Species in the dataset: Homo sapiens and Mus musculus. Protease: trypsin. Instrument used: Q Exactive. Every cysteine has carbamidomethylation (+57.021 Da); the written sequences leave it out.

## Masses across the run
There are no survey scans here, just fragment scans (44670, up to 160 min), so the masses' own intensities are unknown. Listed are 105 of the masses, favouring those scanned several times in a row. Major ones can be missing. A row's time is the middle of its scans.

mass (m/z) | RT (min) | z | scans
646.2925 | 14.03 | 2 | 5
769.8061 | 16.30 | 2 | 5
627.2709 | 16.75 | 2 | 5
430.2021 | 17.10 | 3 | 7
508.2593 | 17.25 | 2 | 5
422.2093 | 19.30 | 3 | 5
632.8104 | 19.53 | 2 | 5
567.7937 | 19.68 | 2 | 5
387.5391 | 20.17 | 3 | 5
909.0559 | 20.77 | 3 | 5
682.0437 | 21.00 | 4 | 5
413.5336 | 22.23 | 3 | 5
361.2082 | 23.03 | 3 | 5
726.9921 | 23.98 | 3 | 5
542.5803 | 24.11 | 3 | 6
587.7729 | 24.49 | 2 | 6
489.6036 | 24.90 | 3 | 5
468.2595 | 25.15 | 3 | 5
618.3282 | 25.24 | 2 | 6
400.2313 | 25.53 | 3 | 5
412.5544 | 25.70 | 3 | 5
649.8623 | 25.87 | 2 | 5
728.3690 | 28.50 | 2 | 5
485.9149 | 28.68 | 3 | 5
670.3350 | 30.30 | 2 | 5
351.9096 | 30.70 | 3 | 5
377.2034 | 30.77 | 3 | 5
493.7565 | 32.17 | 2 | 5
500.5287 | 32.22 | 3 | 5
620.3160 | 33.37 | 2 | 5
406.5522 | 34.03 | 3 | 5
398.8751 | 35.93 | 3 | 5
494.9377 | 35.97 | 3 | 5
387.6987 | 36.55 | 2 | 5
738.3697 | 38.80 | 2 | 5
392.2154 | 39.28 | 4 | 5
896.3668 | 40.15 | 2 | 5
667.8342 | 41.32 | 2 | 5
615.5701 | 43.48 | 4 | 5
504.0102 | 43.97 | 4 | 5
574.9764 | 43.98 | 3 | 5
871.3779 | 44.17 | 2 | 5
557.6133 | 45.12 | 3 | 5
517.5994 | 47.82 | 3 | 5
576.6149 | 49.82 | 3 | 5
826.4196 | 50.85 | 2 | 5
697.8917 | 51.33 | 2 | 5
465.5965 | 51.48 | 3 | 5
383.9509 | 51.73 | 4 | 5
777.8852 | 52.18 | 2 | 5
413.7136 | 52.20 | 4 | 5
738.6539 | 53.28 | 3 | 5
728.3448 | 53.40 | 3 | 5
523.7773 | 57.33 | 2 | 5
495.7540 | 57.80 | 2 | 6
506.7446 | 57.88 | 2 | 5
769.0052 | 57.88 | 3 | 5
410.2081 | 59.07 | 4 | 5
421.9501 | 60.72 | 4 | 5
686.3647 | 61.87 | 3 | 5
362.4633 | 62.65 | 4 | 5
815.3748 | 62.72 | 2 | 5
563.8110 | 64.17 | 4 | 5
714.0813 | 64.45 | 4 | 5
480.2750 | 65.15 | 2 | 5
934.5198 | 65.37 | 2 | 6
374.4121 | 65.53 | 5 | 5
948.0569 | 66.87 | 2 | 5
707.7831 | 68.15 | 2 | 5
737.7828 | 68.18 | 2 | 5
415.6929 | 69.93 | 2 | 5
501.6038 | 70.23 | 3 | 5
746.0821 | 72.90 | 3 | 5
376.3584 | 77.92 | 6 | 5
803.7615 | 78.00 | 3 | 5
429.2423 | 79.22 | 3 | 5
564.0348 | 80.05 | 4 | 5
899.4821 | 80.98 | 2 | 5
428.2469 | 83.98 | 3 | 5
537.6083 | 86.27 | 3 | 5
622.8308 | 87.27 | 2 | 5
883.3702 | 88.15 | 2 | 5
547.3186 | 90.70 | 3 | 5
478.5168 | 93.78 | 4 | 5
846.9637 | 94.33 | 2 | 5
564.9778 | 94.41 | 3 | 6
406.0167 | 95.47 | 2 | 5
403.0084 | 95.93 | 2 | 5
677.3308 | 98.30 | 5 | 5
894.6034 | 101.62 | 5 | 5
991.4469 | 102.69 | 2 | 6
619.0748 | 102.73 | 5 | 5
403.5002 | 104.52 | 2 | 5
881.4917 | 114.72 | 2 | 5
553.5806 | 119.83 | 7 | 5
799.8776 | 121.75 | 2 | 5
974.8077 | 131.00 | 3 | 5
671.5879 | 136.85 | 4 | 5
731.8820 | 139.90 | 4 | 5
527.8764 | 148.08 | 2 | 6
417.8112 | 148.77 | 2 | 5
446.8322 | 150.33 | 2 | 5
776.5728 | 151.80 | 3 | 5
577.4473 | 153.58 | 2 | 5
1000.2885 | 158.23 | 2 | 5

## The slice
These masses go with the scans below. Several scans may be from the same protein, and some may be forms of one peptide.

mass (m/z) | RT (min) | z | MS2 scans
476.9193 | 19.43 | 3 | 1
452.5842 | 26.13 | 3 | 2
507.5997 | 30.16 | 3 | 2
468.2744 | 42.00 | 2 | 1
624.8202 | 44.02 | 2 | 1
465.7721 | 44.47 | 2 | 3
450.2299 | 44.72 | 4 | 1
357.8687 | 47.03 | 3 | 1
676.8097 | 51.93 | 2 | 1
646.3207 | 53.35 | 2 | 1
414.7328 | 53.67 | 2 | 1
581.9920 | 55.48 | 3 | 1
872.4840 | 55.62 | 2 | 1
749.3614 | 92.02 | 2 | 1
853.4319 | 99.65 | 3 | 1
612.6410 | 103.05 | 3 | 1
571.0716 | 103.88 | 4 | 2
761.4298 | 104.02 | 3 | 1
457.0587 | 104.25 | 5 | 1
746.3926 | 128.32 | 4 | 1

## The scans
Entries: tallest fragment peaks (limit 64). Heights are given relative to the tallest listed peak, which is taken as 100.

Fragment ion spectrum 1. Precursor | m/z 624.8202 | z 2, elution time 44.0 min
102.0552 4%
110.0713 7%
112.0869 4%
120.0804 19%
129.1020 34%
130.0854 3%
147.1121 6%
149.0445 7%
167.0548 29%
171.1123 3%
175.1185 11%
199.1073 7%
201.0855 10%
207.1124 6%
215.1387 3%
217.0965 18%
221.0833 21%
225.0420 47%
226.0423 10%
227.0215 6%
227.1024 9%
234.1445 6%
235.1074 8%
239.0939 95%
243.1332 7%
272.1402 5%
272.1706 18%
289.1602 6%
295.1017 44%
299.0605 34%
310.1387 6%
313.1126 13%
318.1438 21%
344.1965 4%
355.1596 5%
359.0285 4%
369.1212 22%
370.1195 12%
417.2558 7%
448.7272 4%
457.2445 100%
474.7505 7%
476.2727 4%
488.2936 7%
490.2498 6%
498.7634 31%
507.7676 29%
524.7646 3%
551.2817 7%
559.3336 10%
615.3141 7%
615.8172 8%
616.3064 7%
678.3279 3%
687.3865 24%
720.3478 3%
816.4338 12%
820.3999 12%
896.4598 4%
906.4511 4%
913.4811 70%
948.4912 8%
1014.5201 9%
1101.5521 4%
Peak annotations: 102.0552 imm(E), 112.0869 imm(R-NH3), 120.0804 imm(F), 171.1123 internal TP-CO, 175.1185 y1, 199.1073 internal TP, 207.1124 a2, 217.0965 b2-H2O, 227.1024 internal PE, 235.1074 b2, 289.1602 y2, 318.1438 b3-H2O, 344.1965 y6²⁺, 355.1596 internal PEQ, 417.2558 y3, 448.7272 y8-NH3²⁺, 457.2445 y8²⁺, 488.2936 y4, 498.7634 y9-H2O²⁺, 507.7676 y9²⁺, 551.2817 y10²⁺, 559.3336 y5, 615.8172 precursor-H2O²⁺, 616.3064 precursor-NH3²⁺, 687.3865 y6, 816.4338 y7, 896.4598 y8-NH3, 913.4811 y8, 1014.5201 y9, 1101.5521 y10
Leading candidate: FSTPEQAAKNR, 99%
From: Heterogeneous nuclear ribonucleoprotein L (HNRNPL, P14866)

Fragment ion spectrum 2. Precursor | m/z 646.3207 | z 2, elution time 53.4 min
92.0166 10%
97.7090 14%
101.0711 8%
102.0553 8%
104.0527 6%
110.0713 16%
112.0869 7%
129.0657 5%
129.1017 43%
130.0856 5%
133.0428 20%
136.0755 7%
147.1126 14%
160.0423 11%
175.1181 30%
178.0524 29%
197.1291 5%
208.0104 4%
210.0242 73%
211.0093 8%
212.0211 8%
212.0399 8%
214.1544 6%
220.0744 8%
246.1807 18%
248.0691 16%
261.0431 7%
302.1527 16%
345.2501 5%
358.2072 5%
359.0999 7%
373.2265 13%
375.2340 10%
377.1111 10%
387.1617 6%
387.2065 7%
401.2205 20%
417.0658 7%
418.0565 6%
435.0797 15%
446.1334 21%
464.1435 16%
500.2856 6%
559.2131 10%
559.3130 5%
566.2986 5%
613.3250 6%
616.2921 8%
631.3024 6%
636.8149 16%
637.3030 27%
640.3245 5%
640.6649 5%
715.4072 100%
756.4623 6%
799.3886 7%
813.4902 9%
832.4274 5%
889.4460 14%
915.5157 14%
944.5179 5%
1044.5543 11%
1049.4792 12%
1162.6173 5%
Peak annotations: 102.0553 imm(E), 112.0869 imm(R-NH3), 133.0428 a1, 175.1181 y1, 220.0744 a2, 248.0691 b2, 358.2072 y6²⁺, 359.0999 b3-H2O, 375.2340 y3, 377.1111 b3, 446.1334 b4-H2O, 464.1435 b4, 559.2131 b5-H2O, 566.2986 y10²⁺, 715.4072 y6, 915.5157 y8
Leading candidate: CSESIPKDSLR, 99%
From: Poly [ADP-ribose] polymerase 1 (PARP1, P09874)

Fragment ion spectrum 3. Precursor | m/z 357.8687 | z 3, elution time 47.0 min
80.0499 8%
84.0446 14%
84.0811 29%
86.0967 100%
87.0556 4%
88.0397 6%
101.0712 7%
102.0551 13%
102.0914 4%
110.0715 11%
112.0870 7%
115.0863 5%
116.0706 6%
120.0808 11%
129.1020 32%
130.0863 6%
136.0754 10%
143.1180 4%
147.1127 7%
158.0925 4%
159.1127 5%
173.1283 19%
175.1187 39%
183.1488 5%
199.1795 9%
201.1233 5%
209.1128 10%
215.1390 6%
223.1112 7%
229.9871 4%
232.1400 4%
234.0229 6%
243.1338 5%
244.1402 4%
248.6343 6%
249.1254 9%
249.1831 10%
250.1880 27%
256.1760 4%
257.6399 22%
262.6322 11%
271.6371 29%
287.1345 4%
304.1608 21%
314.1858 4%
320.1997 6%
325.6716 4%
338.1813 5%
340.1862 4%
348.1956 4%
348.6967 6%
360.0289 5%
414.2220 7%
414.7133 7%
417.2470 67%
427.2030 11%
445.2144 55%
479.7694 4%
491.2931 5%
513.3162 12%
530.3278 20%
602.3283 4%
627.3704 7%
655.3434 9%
Peak annotations: 84.0446 imm(E-H2O), 86.0967 imm(L/I), 87.0556 imm(N), 102.0551 imm(E), 112.0870 imm(R-NH3), 158.0925 y1-NH3, 175.1187 y1, 215.1390 internal LE-CO, 223.1112 b4²⁺, 243.1338 internal LE, 244.1402 b2, 262.6322 b5-H2O²⁺, 271.6371 b5²⁺, 287.1345 y2-NH3, 304.1608 y2, 417.2470 y3, 427.2030 b4-H2O, 445.2144 b4, 530.3278 y4
Leading candidate: SRNSPLLER, 99%
From: Serine/threonine-protein kinase MARK2 (MARK2, Q7KZI7)

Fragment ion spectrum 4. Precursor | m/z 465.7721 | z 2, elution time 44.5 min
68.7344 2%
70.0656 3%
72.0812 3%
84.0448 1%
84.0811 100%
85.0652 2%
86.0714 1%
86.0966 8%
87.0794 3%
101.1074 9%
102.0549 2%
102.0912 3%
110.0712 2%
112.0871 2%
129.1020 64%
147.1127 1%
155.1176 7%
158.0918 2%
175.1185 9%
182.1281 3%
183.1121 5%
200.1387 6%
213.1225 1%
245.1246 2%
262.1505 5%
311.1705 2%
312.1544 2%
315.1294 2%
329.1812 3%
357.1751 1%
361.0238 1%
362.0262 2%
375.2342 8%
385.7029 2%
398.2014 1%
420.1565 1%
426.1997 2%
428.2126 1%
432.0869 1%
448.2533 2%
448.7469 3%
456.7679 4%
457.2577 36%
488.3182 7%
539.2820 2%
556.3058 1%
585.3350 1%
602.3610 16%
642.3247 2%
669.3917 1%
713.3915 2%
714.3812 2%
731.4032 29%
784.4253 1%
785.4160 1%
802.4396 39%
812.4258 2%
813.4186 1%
Peak annotations: 72.0812 imm(V), 84.0448 imm(E-H2O), 84.0811 imm(K-NH3), 86.0966 imm(L/I), 101.1074 a1, 102.0549 imm(E), 112.0871 imm(R-NH3), 158.0918 y1-NH3, 175.1185 y1, 182.1281 b2-H2O, 183.1121 b2-NH3, 200.1387 b2, 311.1705 b3-H2O, 312.1544 b3-NH3, 329.1812 b3, 357.1751 internal EVAG, 375.2342 y3, 456.7679 precursor-H2O²⁺, 457.2577 precursor-NH3²⁺, 539.2820 b6-NH3, 556.3058 b6, 585.3350 y6-NH3, 602.3610 y6, 713.3915 y7-H2O, 714.3812 y7-NH3, 731.4032 y7, 784.4253 y8-H2O, 785.4160 y8-NH3, 802.4396 y8
Leading candidate: KAEVAGSLR, 60% / KAEVAGLSR, 35%
From: Tubulin tyrosine ligase-like family, member 3 (Ttll3, F8VQA1, Mus musculus), if the peptide is right

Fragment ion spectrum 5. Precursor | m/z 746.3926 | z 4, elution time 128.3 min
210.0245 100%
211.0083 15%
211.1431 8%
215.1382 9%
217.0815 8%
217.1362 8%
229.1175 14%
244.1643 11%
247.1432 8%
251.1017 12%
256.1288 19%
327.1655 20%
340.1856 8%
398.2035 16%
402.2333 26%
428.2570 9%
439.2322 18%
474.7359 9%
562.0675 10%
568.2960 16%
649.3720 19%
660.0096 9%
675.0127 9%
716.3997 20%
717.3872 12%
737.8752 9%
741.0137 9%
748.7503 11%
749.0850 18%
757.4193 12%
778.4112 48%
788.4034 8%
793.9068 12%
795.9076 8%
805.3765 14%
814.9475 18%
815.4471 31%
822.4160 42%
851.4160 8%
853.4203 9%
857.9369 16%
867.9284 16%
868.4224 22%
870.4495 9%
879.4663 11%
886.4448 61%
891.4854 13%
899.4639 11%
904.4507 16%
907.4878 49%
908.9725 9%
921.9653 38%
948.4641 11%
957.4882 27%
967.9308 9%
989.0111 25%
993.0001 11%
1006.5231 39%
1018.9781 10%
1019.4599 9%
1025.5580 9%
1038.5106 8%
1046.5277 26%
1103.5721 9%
Peak annotations: 256.1288 internal PGT, 340.1856 internal PLE, 402.2333 y4, 439.2322 b3, 568.2960 internal PLEID, 649.3720 b5, 716.3997 y7, 757.4193 y14²⁺, 778.4112 b6, 814.9475 y15²⁺, 815.4471 y15²⁺ iso1, 870.4495 y16-NH3²⁺, 891.4854 b7, 907.4878 y17²⁺, 989.0111 y18²⁺, 1006.5231 b8, 1046.5277 y19²⁺
Leading candidate: KFYPLEIDYGQDEEAVKKLTVNPGTK, 90%
From: Poly [ADP-ribose] polymerase 1 (PARP1, P09874)

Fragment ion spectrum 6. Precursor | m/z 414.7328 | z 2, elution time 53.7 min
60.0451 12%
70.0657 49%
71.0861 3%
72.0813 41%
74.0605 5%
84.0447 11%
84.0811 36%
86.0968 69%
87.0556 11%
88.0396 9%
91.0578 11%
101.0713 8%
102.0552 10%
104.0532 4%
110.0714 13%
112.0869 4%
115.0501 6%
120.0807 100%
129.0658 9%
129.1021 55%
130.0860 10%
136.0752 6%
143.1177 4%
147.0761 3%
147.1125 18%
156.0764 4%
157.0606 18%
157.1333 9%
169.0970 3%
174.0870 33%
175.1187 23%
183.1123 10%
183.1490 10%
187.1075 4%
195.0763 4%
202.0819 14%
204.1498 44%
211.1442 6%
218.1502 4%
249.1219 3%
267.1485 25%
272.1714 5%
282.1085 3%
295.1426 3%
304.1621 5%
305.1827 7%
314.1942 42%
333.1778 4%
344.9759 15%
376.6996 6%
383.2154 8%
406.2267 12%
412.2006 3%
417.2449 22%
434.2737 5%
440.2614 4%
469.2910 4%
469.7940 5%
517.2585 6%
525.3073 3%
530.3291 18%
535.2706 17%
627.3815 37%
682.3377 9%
Compared with scan 3, this peptide measures about 243.13 Da lighter. The peaks in common include that scan's y1, y2, y3 and y4. Moved by the same mass: scan 3's b4 to 202.0819 (b2 here).
Peak annotations: 60.0451 imm(S), 70.0657 imm(P), 84.0447 imm(E-H2O), 86.0968 imm(L/I), 87.0556 a1, 102.0552 imm(E), 112.0869 imm(R-NH3), 174.0870 a2, 175.1187 y1, 202.0819 b2, 282.1085 b3-NH3, 304.1621 y2, 314.1942 y5²⁺, 417.2449 y3, 525.3073 b5, 530.3291 y4, 627.3815 y5
Leading candidate: NSPLLER, 99%
From: Serine/threonine-protein kinase MARK2 (MARK2, Q7KZI7)

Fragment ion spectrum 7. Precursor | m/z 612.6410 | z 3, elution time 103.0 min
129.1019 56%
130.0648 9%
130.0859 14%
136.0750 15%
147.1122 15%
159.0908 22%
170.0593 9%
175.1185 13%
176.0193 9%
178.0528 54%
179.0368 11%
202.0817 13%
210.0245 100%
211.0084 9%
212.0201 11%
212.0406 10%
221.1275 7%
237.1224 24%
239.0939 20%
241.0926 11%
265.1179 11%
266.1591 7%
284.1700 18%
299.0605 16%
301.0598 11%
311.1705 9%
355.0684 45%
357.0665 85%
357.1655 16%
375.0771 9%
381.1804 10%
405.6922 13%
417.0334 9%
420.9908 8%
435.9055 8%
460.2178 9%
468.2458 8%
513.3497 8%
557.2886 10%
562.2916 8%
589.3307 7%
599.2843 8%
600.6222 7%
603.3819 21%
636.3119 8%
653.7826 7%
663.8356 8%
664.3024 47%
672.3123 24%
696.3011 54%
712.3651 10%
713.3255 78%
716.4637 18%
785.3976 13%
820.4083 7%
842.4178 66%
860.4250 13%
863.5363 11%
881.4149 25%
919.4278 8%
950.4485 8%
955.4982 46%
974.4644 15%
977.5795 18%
Peak annotations: 129.1019 y1-H2O, 130.0859 y1-NH3, 147.1122 y1, 266.1591 y2-H2O, 284.1700 y2, 357.1655 b6²⁺, 405.6922 b7²⁺, 468.2458 b4, 557.2886 y4, 562.2916 y10²⁺, 599.2843 b5, 672.3123 y5, 696.3011 b6-NH3, 713.3255 b6, 785.3976 y6, 842.4178 y7, 881.4149 b8, 955.4982 y8
Leading candidate: (pyro)-QVKEMNPALGIDCLHK, 99%
From: T-complex protein 1 subunit epsilon (CCT5, P48643)

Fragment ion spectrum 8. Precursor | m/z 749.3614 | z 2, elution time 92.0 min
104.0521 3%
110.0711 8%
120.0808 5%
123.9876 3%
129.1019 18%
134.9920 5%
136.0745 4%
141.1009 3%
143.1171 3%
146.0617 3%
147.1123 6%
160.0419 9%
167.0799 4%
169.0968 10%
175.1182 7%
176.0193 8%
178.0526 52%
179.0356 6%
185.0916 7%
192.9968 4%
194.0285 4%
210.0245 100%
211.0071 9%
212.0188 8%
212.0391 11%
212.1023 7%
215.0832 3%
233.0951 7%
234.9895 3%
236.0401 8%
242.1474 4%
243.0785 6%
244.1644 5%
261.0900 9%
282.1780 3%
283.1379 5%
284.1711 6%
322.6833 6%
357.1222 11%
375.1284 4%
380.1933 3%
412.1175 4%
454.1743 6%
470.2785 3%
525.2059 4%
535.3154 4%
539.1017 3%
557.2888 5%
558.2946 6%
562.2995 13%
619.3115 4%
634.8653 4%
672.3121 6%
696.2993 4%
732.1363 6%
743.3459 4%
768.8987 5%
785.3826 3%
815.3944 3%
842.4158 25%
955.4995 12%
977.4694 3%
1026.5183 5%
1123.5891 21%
Against scan 7, the neutral mass is about 338.19 Da lighter. Recurring here: that scan's y1, y2, y4, y5, y7, y8 and y10²⁺. Moved by the same mass: scan 7's b5 to 261.0900 (b2 here), b6 to 375.1284 (b3 here).
Peak annotations: 104.0521 imm(M), 110.0711 imm(H), 129.1019 y1-H2O, 147.1123 y1, 233.0951 a2, 242.1474 internal ALG, 243.0785 b2-H2O, 261.0900 b2, 282.1780 internal PAL, 283.1379 internal NPA, 284.1711 y2, 357.1222 b3-H2O, 375.1284 b3, 454.1743 b4-H2O, 525.2059 b5-H2O, 557.2888 y4, 562.2995 y10²⁺, 619.3115 y11²⁺, 672.3121 y5, 696.2993 b7-NH3, 842.4158 y7, 955.4995 y8, 1123.5891 y10
Leading candidate: EMNPALGIDCLHK, 99%
From: T-complex protein 1 subunit epsilon (CCT5, P48643)

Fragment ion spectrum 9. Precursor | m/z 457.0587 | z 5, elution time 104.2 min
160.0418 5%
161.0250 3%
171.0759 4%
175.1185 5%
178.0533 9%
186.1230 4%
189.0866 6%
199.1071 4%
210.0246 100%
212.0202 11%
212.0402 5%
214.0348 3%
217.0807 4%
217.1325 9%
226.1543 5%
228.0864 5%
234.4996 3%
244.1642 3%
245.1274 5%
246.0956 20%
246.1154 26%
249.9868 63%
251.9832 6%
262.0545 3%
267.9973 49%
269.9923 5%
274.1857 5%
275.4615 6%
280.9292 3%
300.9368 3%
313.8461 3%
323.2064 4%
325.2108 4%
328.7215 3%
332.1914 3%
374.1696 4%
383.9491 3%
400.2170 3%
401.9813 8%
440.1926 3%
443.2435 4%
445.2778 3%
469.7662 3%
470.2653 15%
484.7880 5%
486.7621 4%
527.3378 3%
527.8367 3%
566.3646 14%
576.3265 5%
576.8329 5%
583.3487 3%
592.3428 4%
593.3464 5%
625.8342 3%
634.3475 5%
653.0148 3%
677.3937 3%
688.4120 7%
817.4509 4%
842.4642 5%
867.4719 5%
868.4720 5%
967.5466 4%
Peak annotations: 226.1543 y2-H2O, 244.1642 y2, 313.8461 y8³⁺, 470.2653 y8²⁺, 484.7880 b9²⁺, 566.3646 y5, 677.3937 y6-H2O, 842.4642 y7
Leading candidate: KVEDAKIAILTCPFEPPKPK, 90%
From: T-complex protein 1 subunit epsilon (CCT5, P48643)

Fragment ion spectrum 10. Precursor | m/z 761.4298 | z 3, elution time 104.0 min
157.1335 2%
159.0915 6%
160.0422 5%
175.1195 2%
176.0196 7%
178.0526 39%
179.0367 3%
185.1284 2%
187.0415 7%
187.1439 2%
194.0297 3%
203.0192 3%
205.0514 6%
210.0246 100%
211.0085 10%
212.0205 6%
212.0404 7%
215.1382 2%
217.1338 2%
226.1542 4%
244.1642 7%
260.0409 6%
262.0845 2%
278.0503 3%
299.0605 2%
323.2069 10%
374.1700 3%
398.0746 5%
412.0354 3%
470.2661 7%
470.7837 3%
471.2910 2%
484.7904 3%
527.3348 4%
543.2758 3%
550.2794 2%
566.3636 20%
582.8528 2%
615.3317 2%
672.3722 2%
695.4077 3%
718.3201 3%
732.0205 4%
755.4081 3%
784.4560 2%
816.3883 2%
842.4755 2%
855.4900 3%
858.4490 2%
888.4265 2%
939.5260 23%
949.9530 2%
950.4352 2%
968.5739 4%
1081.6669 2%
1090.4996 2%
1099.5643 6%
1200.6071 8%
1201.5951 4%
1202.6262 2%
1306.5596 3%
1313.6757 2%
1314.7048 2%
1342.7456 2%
Peak annotations: 226.1542 y2-H2O, 244.1642 y2, 323.2069 internal PPK, 374.1700 internal PFE, 470.2661 y8²⁺, 484.7904 b9²⁺, 543.2758 b5, 550.2794 y9²⁺, 566.3636 y5, 582.8528 b11-H2O²⁺, 695.4077 y6, 755.4081 precursor-NH3³⁺, 784.4560 b7, 842.4755 y7, 855.4900 b8, 858.4490 b15²⁺, 939.5260 y8, 968.5739 b9, 1081.6669 b10, 1099.5643 y9, 1200.6071 y10, 1313.6757 y11, 1342.7456 b12
Leading candidate: KVEDAKIAILTCPFEPPKPK with an M+1 precursor, 99%
From: T-complex protein 1 subunit epsilon (CCT5, P48643)

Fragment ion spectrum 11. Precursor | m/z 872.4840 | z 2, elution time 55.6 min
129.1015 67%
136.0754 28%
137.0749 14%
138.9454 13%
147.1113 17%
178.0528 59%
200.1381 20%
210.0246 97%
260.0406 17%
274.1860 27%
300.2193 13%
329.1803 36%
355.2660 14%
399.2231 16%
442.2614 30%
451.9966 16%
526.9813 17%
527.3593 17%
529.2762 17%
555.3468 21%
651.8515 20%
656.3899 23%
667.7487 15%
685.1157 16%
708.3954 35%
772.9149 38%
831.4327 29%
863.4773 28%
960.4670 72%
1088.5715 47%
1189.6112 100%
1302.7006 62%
Peak annotations: 200.1381 b2, 274.1860 y2, 329.1803 b3, 442.2614 b4, 555.3468 b5, 651.8515 y11²⁺, 656.3899 b6, 708.3954 y12²⁺, 772.9149 y13²⁺, 831.4327 y7, 863.4773 precursor-H2O²⁺, 960.4670 y8, 1088.5715 y9, 1189.6112 y10, 1302.7006 y11
Leading candidate: AKEILTKESNVQEVR, 99%
From: Serine/threonine-protein phosphatase 2A catalytic subunit alpha isoform (PPP2CA, P67775) (or a close relative)

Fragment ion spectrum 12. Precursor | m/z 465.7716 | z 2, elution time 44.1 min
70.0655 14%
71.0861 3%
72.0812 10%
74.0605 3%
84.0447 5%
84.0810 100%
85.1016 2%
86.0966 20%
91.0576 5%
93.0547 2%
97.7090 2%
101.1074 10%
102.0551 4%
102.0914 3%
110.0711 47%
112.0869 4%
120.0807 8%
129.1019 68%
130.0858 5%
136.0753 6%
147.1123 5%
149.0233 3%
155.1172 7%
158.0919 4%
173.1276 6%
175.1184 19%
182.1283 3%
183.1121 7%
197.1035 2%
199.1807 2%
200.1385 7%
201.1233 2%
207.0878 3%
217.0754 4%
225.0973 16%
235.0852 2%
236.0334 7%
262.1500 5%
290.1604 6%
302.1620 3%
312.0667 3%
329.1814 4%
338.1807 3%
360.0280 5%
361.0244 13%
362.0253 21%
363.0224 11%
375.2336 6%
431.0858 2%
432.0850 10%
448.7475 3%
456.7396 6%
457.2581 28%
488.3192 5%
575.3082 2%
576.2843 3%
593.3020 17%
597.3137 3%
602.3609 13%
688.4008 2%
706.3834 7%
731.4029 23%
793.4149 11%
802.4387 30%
Peak annotations: 72.0812 imm(V), 84.0447 imm(E-H2O), 84.0810 imm(K-NH3), 86.0966 imm(L/I), 101.1074 a1, 102.0551 imm(E), 112.0869 imm(R-NH3), 158.0919 y1-NH3, 175.1184 y1, 182.1283 b2-H2O, 183.1121 b2-NH3, 200.1385 b2, 329.1814 b3, 375.2336 y3, 457.2581 precursor-NH3²⁺, 602.3609 y6, 731.4029 y7, 802.4387 y8
Leading candidate: KAEVAGSLR, 98%
From: Tubulin tyrosine ligase-like family, member 3 (Ttll3, F8VQA1, Mus musculus)

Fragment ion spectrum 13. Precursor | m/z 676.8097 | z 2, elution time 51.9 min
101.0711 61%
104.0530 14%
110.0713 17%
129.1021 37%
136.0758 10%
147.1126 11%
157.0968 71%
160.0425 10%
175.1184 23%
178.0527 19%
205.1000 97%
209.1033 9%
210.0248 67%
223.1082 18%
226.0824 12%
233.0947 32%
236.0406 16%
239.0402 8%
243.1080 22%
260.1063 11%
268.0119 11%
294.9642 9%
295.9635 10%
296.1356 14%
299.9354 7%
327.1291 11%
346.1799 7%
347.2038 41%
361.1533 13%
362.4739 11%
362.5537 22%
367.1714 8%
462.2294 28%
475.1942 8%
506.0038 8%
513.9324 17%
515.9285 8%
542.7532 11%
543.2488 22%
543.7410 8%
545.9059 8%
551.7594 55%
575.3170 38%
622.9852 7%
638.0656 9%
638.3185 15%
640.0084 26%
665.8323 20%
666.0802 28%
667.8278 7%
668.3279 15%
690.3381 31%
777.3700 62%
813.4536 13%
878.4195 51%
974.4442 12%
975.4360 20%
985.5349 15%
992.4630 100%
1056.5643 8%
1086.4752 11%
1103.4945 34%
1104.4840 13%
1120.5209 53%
Peak annotations: 101.0711 imm(Q), 104.0530 imm(M), 175.1184 y1, 205.1000 a2, 233.0947 b2, 243.1080 internal QN, 260.1063 internal MQ, 347.2038 y3, 361.1533 b3, 462.2294 y4, 475.1942 b4, 551.7594 y10-H2O²⁺, 575.3170 y5, 690.3381 y6, 777.3700 y7, 878.4195 y8, 974.4442 y9-H2O, 975.4360 y9-NH3, 992.4630 y9, 1103.4945 y10-NH3, 1120.5209 y10
Leading candidate: TMQNTSDLDTAR, 99%
From: Junction plakoglobin (JUP, P14923)
Further peaks fit a co-eluting peptide: SAHATAPVNIAGSR/2 at m/z 676.36, with 296.1356 b3, 367.1714 b4, 813.4536 y8, 985.5349 y10

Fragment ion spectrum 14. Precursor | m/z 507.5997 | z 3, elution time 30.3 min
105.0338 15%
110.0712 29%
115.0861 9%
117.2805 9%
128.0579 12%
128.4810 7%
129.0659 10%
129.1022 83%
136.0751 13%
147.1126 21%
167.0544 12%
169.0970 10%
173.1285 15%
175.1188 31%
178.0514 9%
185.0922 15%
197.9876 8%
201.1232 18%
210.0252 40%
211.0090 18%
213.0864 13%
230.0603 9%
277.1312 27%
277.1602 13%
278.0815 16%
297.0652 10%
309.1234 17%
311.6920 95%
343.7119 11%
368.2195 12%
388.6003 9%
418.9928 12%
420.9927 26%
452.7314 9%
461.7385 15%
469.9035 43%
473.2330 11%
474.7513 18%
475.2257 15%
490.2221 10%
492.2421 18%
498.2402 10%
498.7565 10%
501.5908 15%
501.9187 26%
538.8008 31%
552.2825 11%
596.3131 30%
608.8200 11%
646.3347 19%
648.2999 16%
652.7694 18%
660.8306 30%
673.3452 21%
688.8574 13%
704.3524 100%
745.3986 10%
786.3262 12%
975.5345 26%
Peak annotations: 136.0751 imm(Y), 173.1285 a2, 175.1188 y1, 201.1232 b2, 311.6920 y4²⁺, 469.9035 y11³⁺, 474.7513 y7²⁺, 501.5908 precursor-H2O³⁺, 501.9187 precursor-NH3³⁺, 538.8008 y8²⁺, 596.3131 y9²⁺, 660.8306 y10²⁺, 704.3524 y11²⁺
Leading candidate: ISEDKNPDYRKR, 99%
From: Junction plakoglobin (JUP, P14923)

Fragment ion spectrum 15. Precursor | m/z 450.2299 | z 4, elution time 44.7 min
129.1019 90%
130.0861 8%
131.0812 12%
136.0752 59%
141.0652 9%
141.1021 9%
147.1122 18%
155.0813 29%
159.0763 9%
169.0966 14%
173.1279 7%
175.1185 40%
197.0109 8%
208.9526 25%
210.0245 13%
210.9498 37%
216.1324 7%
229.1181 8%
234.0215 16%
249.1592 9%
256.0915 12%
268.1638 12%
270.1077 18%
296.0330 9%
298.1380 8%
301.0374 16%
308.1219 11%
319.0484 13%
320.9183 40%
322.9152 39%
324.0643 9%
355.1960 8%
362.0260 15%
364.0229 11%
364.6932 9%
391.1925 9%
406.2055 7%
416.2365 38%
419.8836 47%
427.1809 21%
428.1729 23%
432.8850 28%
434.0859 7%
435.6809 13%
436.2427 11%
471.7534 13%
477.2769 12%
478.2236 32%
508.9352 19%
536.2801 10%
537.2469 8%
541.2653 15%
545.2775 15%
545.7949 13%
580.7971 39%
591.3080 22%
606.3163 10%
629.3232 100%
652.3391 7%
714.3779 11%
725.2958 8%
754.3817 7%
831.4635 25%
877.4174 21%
Peak annotations: 131.0812 a2, 141.0652 b2-H2O, 159.0763 b2, 175.1185 y1, 256.0915 b3-H2O, 268.1638 internal PGL, 270.1077 internal DPG, 298.1380 internal PAE, 355.1960 internal EPK, 416.2365 y7²⁺, 419.8836 y11³⁺, 427.1809 internal PAEE, 428.1729 b5, 471.7534 y8-H2O²⁺, 477.2769 y4, 508.9352 y14³⁺, 536.2801 y9-H2O²⁺, 541.2653 b6, 545.2775 y9²⁺, 580.7971 y10²⁺, 606.3163 y5, 629.3232 y11²⁺, 714.3779 y13²⁺, 754.3817 y14-NH3²⁺, 831.4635 y7
Leading candidate: ASDPGLPAEEPKEKSSR, 99%
From: Multifunctional protein CAD (CAD, P27708)
Further peaks fit a co-eluting peptide: SGYLSSER/2 at m/z 449.72, with 308.1219 b3, 391.1925 y3, 478.2236 y4, 591.3080 y5

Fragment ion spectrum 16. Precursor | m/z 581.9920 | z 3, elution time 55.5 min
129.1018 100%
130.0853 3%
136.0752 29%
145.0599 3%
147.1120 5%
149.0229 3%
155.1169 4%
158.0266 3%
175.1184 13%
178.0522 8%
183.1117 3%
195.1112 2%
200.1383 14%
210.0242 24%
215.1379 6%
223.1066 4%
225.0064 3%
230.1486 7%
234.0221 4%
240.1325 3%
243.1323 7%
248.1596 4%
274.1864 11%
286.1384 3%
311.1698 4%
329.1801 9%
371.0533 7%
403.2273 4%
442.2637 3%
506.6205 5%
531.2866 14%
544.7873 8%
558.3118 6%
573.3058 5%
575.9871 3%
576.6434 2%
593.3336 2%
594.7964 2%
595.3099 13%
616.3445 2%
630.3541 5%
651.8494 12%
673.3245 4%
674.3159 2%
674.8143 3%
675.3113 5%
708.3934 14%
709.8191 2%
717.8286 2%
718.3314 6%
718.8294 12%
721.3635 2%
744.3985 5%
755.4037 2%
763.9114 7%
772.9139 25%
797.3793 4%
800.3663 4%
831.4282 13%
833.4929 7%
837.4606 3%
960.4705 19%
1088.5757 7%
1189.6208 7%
The same neutral mass as scan 11, at another charge and at about the same time. Shared peaks include that scan's b4, y2, y7, y8, y10, y11²⁺, y12²⁺ and y13²⁺.
Peak annotations: 175.1184 y1, 183.1117 b2-NH3, 200.1383 b2, 215.1379 internal LT, 230.1486 internal TK, 243.1323 internal EI, 274.1864 y2, 311.1698 b3-H2O, 329.1801 b3, 403.2273 y3, 442.2637 b4, 531.2866 y4, 544.7873 y9²⁺, 558.3118 y14³⁺, 575.9871 precursor-H2O³⁺, 595.3099 y10²⁺, 630.3541 y5, 651.8494 y11²⁺, 708.3934 y12²⁺, 744.3985 y6, 763.9114 y13-H2O²⁺, 772.9139 y13²⁺, 831.4282 y7, 960.4705 y8, 1189.6208 y10
Leading candidate: AKEILTKESNVQEVR, 99%
From: Serine/threonine-protein phosphatase 2A catalytic subunit alpha isoform (PPP2CA, P67775) (or a close relative)

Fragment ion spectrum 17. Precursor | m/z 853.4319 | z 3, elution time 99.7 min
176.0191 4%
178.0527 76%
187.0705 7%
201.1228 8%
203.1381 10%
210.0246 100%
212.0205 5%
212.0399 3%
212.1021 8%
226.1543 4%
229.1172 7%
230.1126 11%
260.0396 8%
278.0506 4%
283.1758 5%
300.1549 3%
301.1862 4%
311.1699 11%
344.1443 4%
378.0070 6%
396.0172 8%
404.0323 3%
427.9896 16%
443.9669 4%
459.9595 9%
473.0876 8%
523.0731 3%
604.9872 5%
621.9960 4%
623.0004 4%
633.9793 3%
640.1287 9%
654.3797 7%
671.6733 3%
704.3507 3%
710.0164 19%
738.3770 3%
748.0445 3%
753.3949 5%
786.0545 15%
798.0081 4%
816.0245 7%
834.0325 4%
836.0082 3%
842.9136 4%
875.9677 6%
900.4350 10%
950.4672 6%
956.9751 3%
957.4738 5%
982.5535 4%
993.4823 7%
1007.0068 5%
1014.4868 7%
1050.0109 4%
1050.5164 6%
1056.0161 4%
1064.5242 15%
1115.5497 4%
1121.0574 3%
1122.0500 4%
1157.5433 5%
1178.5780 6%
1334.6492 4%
Peak annotations: 203.1381 y2, 212.1021 b3-H2O, 230.1126 b3, 300.1549 y3-H2O, 311.1699 b4-H2O, 950.4672 b18²⁺, 982.5535 b10, 1007.0068 b19²⁺, 1056.0161 b20-NH3²⁺, 1064.5242 b20²⁺, 1115.5497 y20²⁺, 1121.0574 b21²⁺, 1178.5780 b22²⁺
Leading candidate: AASVPKVETVKSDNKDDDIDIDAI, 90%
From: Eukaryotic translation initiation factor 5 (EIF5, P55010)

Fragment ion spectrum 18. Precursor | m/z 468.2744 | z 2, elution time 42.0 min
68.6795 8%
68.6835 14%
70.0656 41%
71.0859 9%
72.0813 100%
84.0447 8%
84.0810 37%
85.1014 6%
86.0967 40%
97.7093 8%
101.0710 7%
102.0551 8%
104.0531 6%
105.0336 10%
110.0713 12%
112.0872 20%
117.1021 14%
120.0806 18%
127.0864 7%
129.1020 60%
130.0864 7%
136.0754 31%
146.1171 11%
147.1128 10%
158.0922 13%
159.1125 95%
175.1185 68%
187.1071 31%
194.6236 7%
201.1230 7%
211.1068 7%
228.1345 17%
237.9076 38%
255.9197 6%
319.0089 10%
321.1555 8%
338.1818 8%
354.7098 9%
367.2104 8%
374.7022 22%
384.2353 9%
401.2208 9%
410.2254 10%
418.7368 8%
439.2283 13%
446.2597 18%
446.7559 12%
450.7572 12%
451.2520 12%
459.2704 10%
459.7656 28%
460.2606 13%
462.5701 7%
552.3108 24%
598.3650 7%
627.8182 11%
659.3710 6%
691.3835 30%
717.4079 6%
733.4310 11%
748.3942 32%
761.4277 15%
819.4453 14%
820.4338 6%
Peak annotations: 72.0813 imm(V), 84.0447 imm(Q-NH3), 86.0967 imm(L/I), 101.0710 imm(Q), 112.0872 imm(R-NH3), 136.0754 imm(Y), 158.0922 y1-NH3, 175.1185 y1, 211.1068 b2-NH3, 228.1345 b2, 321.1555 y2-NH3, 338.1818 y2, 354.7098 y5²⁺, 367.2104 b3-NH3, 384.2353 b3, 410.2254 y6-NH3²⁺, 418.7368 y6²⁺, 439.2283 y3, 459.2704 precursor-H2O²⁺, 459.7656 precursor-NH3²⁺, 552.3108 y4, 598.3650 b5, 691.3835 y5-NH3, 733.4310 a6, 761.4277 b6, 819.4453 y6-NH3
Leading candidate: VQRLTYR, 99%
From: Large ribosomal subunit protein eL34 (RPL34, P49207)

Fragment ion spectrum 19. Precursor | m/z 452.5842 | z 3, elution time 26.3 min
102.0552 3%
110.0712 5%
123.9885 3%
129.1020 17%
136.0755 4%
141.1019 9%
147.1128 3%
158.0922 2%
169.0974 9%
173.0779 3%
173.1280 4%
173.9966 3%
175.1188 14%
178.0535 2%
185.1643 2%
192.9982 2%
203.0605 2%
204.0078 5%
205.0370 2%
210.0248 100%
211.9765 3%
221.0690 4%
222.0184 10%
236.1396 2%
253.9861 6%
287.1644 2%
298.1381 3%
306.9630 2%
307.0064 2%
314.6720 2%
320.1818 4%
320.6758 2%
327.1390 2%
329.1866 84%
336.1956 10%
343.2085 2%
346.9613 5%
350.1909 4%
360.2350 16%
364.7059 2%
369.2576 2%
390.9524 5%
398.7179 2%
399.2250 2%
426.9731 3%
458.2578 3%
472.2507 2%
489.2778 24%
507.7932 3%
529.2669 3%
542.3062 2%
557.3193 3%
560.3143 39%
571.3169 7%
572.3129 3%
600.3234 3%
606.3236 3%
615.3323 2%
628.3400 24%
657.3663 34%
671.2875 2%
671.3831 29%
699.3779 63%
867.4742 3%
Peak annotations: 102.0552 imm(E), 141.1019 internal AP-CO, 158.0922 y1-NH3, 169.0974 internal AP, 175.1188 y1, 185.1643 a2, 236.1396 y4-H2O²⁺, 298.1381 internal PAE, 314.6720 b6²⁺, 320.1818 y6-H2O²⁺, 320.6758 y6-NH3²⁺, 329.1866 y6²⁺, 343.2085 y3-NH3, 350.1909 b7²⁺, 360.2350 y3, 364.7059 y7²⁺, 369.2576 b3, 398.7179 b8²⁺, 472.2507 y4-NH3, 489.2778 y4, 542.3062 y5-H2O, 560.3143 y5, 571.3169 b5, 628.3400 b6, 657.3663 y6, 671.3831 a7, 699.3779 b7, 867.4742 b9
Leading candidate: VIRSDGAPAEGKR, 99%
From: THO complex subunit 5 (THOC5, Q13769)

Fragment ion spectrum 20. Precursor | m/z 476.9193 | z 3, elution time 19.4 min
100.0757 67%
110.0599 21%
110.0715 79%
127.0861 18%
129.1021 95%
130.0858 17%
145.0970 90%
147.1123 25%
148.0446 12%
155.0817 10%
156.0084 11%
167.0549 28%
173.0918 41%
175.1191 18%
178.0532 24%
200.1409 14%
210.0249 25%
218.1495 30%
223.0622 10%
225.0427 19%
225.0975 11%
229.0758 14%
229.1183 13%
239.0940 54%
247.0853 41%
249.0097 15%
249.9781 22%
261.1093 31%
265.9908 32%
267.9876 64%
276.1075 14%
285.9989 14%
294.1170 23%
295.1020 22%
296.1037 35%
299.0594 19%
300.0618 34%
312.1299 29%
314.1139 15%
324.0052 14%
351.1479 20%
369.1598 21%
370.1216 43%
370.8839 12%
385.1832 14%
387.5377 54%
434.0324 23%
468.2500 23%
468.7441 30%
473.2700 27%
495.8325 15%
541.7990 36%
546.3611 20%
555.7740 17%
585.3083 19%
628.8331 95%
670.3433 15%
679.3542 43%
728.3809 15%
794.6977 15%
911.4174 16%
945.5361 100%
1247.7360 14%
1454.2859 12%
Peak annotations: 110.0715 imm(H), 129.1021 y1-H2O, 130.0858 y1-NH3, 145.0970 a2, 147.1123 y1, 155.0817 b2-H2O, 173.0918 b2, 200.1409 y2-H2O, 218.1495 y2, 294.1170 internal SSH-H2O, 312.1299 internal SSH, 473.2700 y9²⁺, 541.7990 y10²⁺, 546.3611 y5, 628.8331 y12²⁺, 670.3433 y13-H2O²⁺, 679.3542 y13²⁺, 945.5361 y9
Leading candidate: ATSSHPNSTSLKAK, 99%
From: E3 ubiquitin/ISG15 ligase TRIM25 (TRIM25, Q14258)

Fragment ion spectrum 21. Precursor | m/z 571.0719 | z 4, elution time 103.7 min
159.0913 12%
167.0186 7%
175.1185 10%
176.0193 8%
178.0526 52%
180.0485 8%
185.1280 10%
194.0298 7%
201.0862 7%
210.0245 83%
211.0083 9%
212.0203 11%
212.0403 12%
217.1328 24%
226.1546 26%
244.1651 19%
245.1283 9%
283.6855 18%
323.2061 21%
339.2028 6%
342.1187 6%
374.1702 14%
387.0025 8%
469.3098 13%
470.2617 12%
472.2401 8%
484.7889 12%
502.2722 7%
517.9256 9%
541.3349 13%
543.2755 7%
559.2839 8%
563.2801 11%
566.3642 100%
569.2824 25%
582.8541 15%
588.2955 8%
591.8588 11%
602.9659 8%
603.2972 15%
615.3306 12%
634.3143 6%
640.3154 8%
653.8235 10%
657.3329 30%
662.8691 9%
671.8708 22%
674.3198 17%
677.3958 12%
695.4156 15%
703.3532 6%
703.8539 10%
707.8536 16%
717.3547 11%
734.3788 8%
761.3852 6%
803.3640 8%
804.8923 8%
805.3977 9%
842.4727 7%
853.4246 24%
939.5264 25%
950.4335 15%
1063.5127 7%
The same neutral mass as scan 9, in a different charge state. Shared peaks include that scan's b9²⁺, y2, y5, y7 and y8²⁺.
Peak annotations: 226.1546 y2-H2O, 244.1651 y2, 283.6855 y5²⁺, 323.2061 internal PPK, 339.2028 b3-H2O, 374.1702 internal PFE, 469.3098 y4, 470.2617 y8²⁺, 472.2401 b4, 484.7889 b9²⁺, 541.3349 b10²⁺, 543.2755 b5, 566.3642 y5, 582.8541 b11-H2O²⁺, 591.8588 b11²⁺, 662.8691 b12-H2O²⁺, 671.8708 b12²⁺, 677.3958 y6-H2O, 695.4156 y6, 842.4727 y7, 939.5264 y8
Leading candidate: KVEDAKIAILTCPFEPPKPK, 99%
From: T-complex protein 1 subunit epsilon (CCT5, P48643)

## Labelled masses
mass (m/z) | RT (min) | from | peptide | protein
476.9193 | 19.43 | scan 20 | ATSSHPNSTSLKAK | TRIM25
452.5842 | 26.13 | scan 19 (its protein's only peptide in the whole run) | VIRSDGAPAEGKR | THOC5 (rests on one peptide)
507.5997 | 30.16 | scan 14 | ISEDKNPDYRKR | JUP
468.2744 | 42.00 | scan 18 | VQRLTYR | RPL34
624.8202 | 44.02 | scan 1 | FSTPEQAAKNR | HNRNPL
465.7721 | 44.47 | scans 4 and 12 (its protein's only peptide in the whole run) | KAEVAGSLR | Ttll3 (rests on one peptide)
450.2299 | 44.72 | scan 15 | ASDPGLPAEEPKEKSSR | CAD
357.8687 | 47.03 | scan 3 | SRNSPLLER | MARK2
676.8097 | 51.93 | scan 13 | TMQNTSDLDTAR | JUP
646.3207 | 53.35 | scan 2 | CSESIPKDSLR | PARP1
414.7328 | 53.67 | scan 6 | NSPLLER | MARK2
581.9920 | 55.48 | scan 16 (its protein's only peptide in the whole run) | AKEILTKESNVQEVR | PPP2CA (or a close relative) (rests on one peptide)
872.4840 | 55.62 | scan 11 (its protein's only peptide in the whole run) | AKEILTKESNVQEVR | PPP2CA (or a close relative) (rests on one peptide)
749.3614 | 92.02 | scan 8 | EMNPALGIDCLHK | CCT5
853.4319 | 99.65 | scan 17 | AASVPKVETVKSDNKDDDIDIDAI | EIF5
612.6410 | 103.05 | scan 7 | (pyro)-QVKEMNPALGIDCLHK | CCT5
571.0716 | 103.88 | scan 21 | KVEDAKIAILTCPFEPPKPK | CCT5
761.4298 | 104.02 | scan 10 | KVEDAKIAILTCPFEPPKPK with an M+1 precursor | CCT5
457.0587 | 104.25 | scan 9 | KVEDAKIAILTCPFEPPKPK | CCT5
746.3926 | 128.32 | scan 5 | KFYPLEIDYGQDEEAVKKLTVNPGTK | PARP1

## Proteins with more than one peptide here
- Scans 2 and 5: 2 peptides of Poly [ADP-ribose] polymerase 1 (PARP1, P09874). These scans cover residues 24-34 and 637-662 of its 1014 residues.
- Scans 3 and 6: 2 peptides of Serine/threonine-protein kinase MARK2 (MARK2, Q7KZI7). These scans cover residues 483-491 of its 788 residues.
- Scans 7, 8, 9, 10 and 21: 3 peptides of T-complex protein 1 subunit epsilon (CCT5, P48643). These scans cover residues 242-261 and 481-496 of its 541 residues.
- Scans 13 and 14: 2 peptides of Junction plakoglobin (JUP, P14923). These scans cover residues 192-203 and 652-663 of its 745 residues.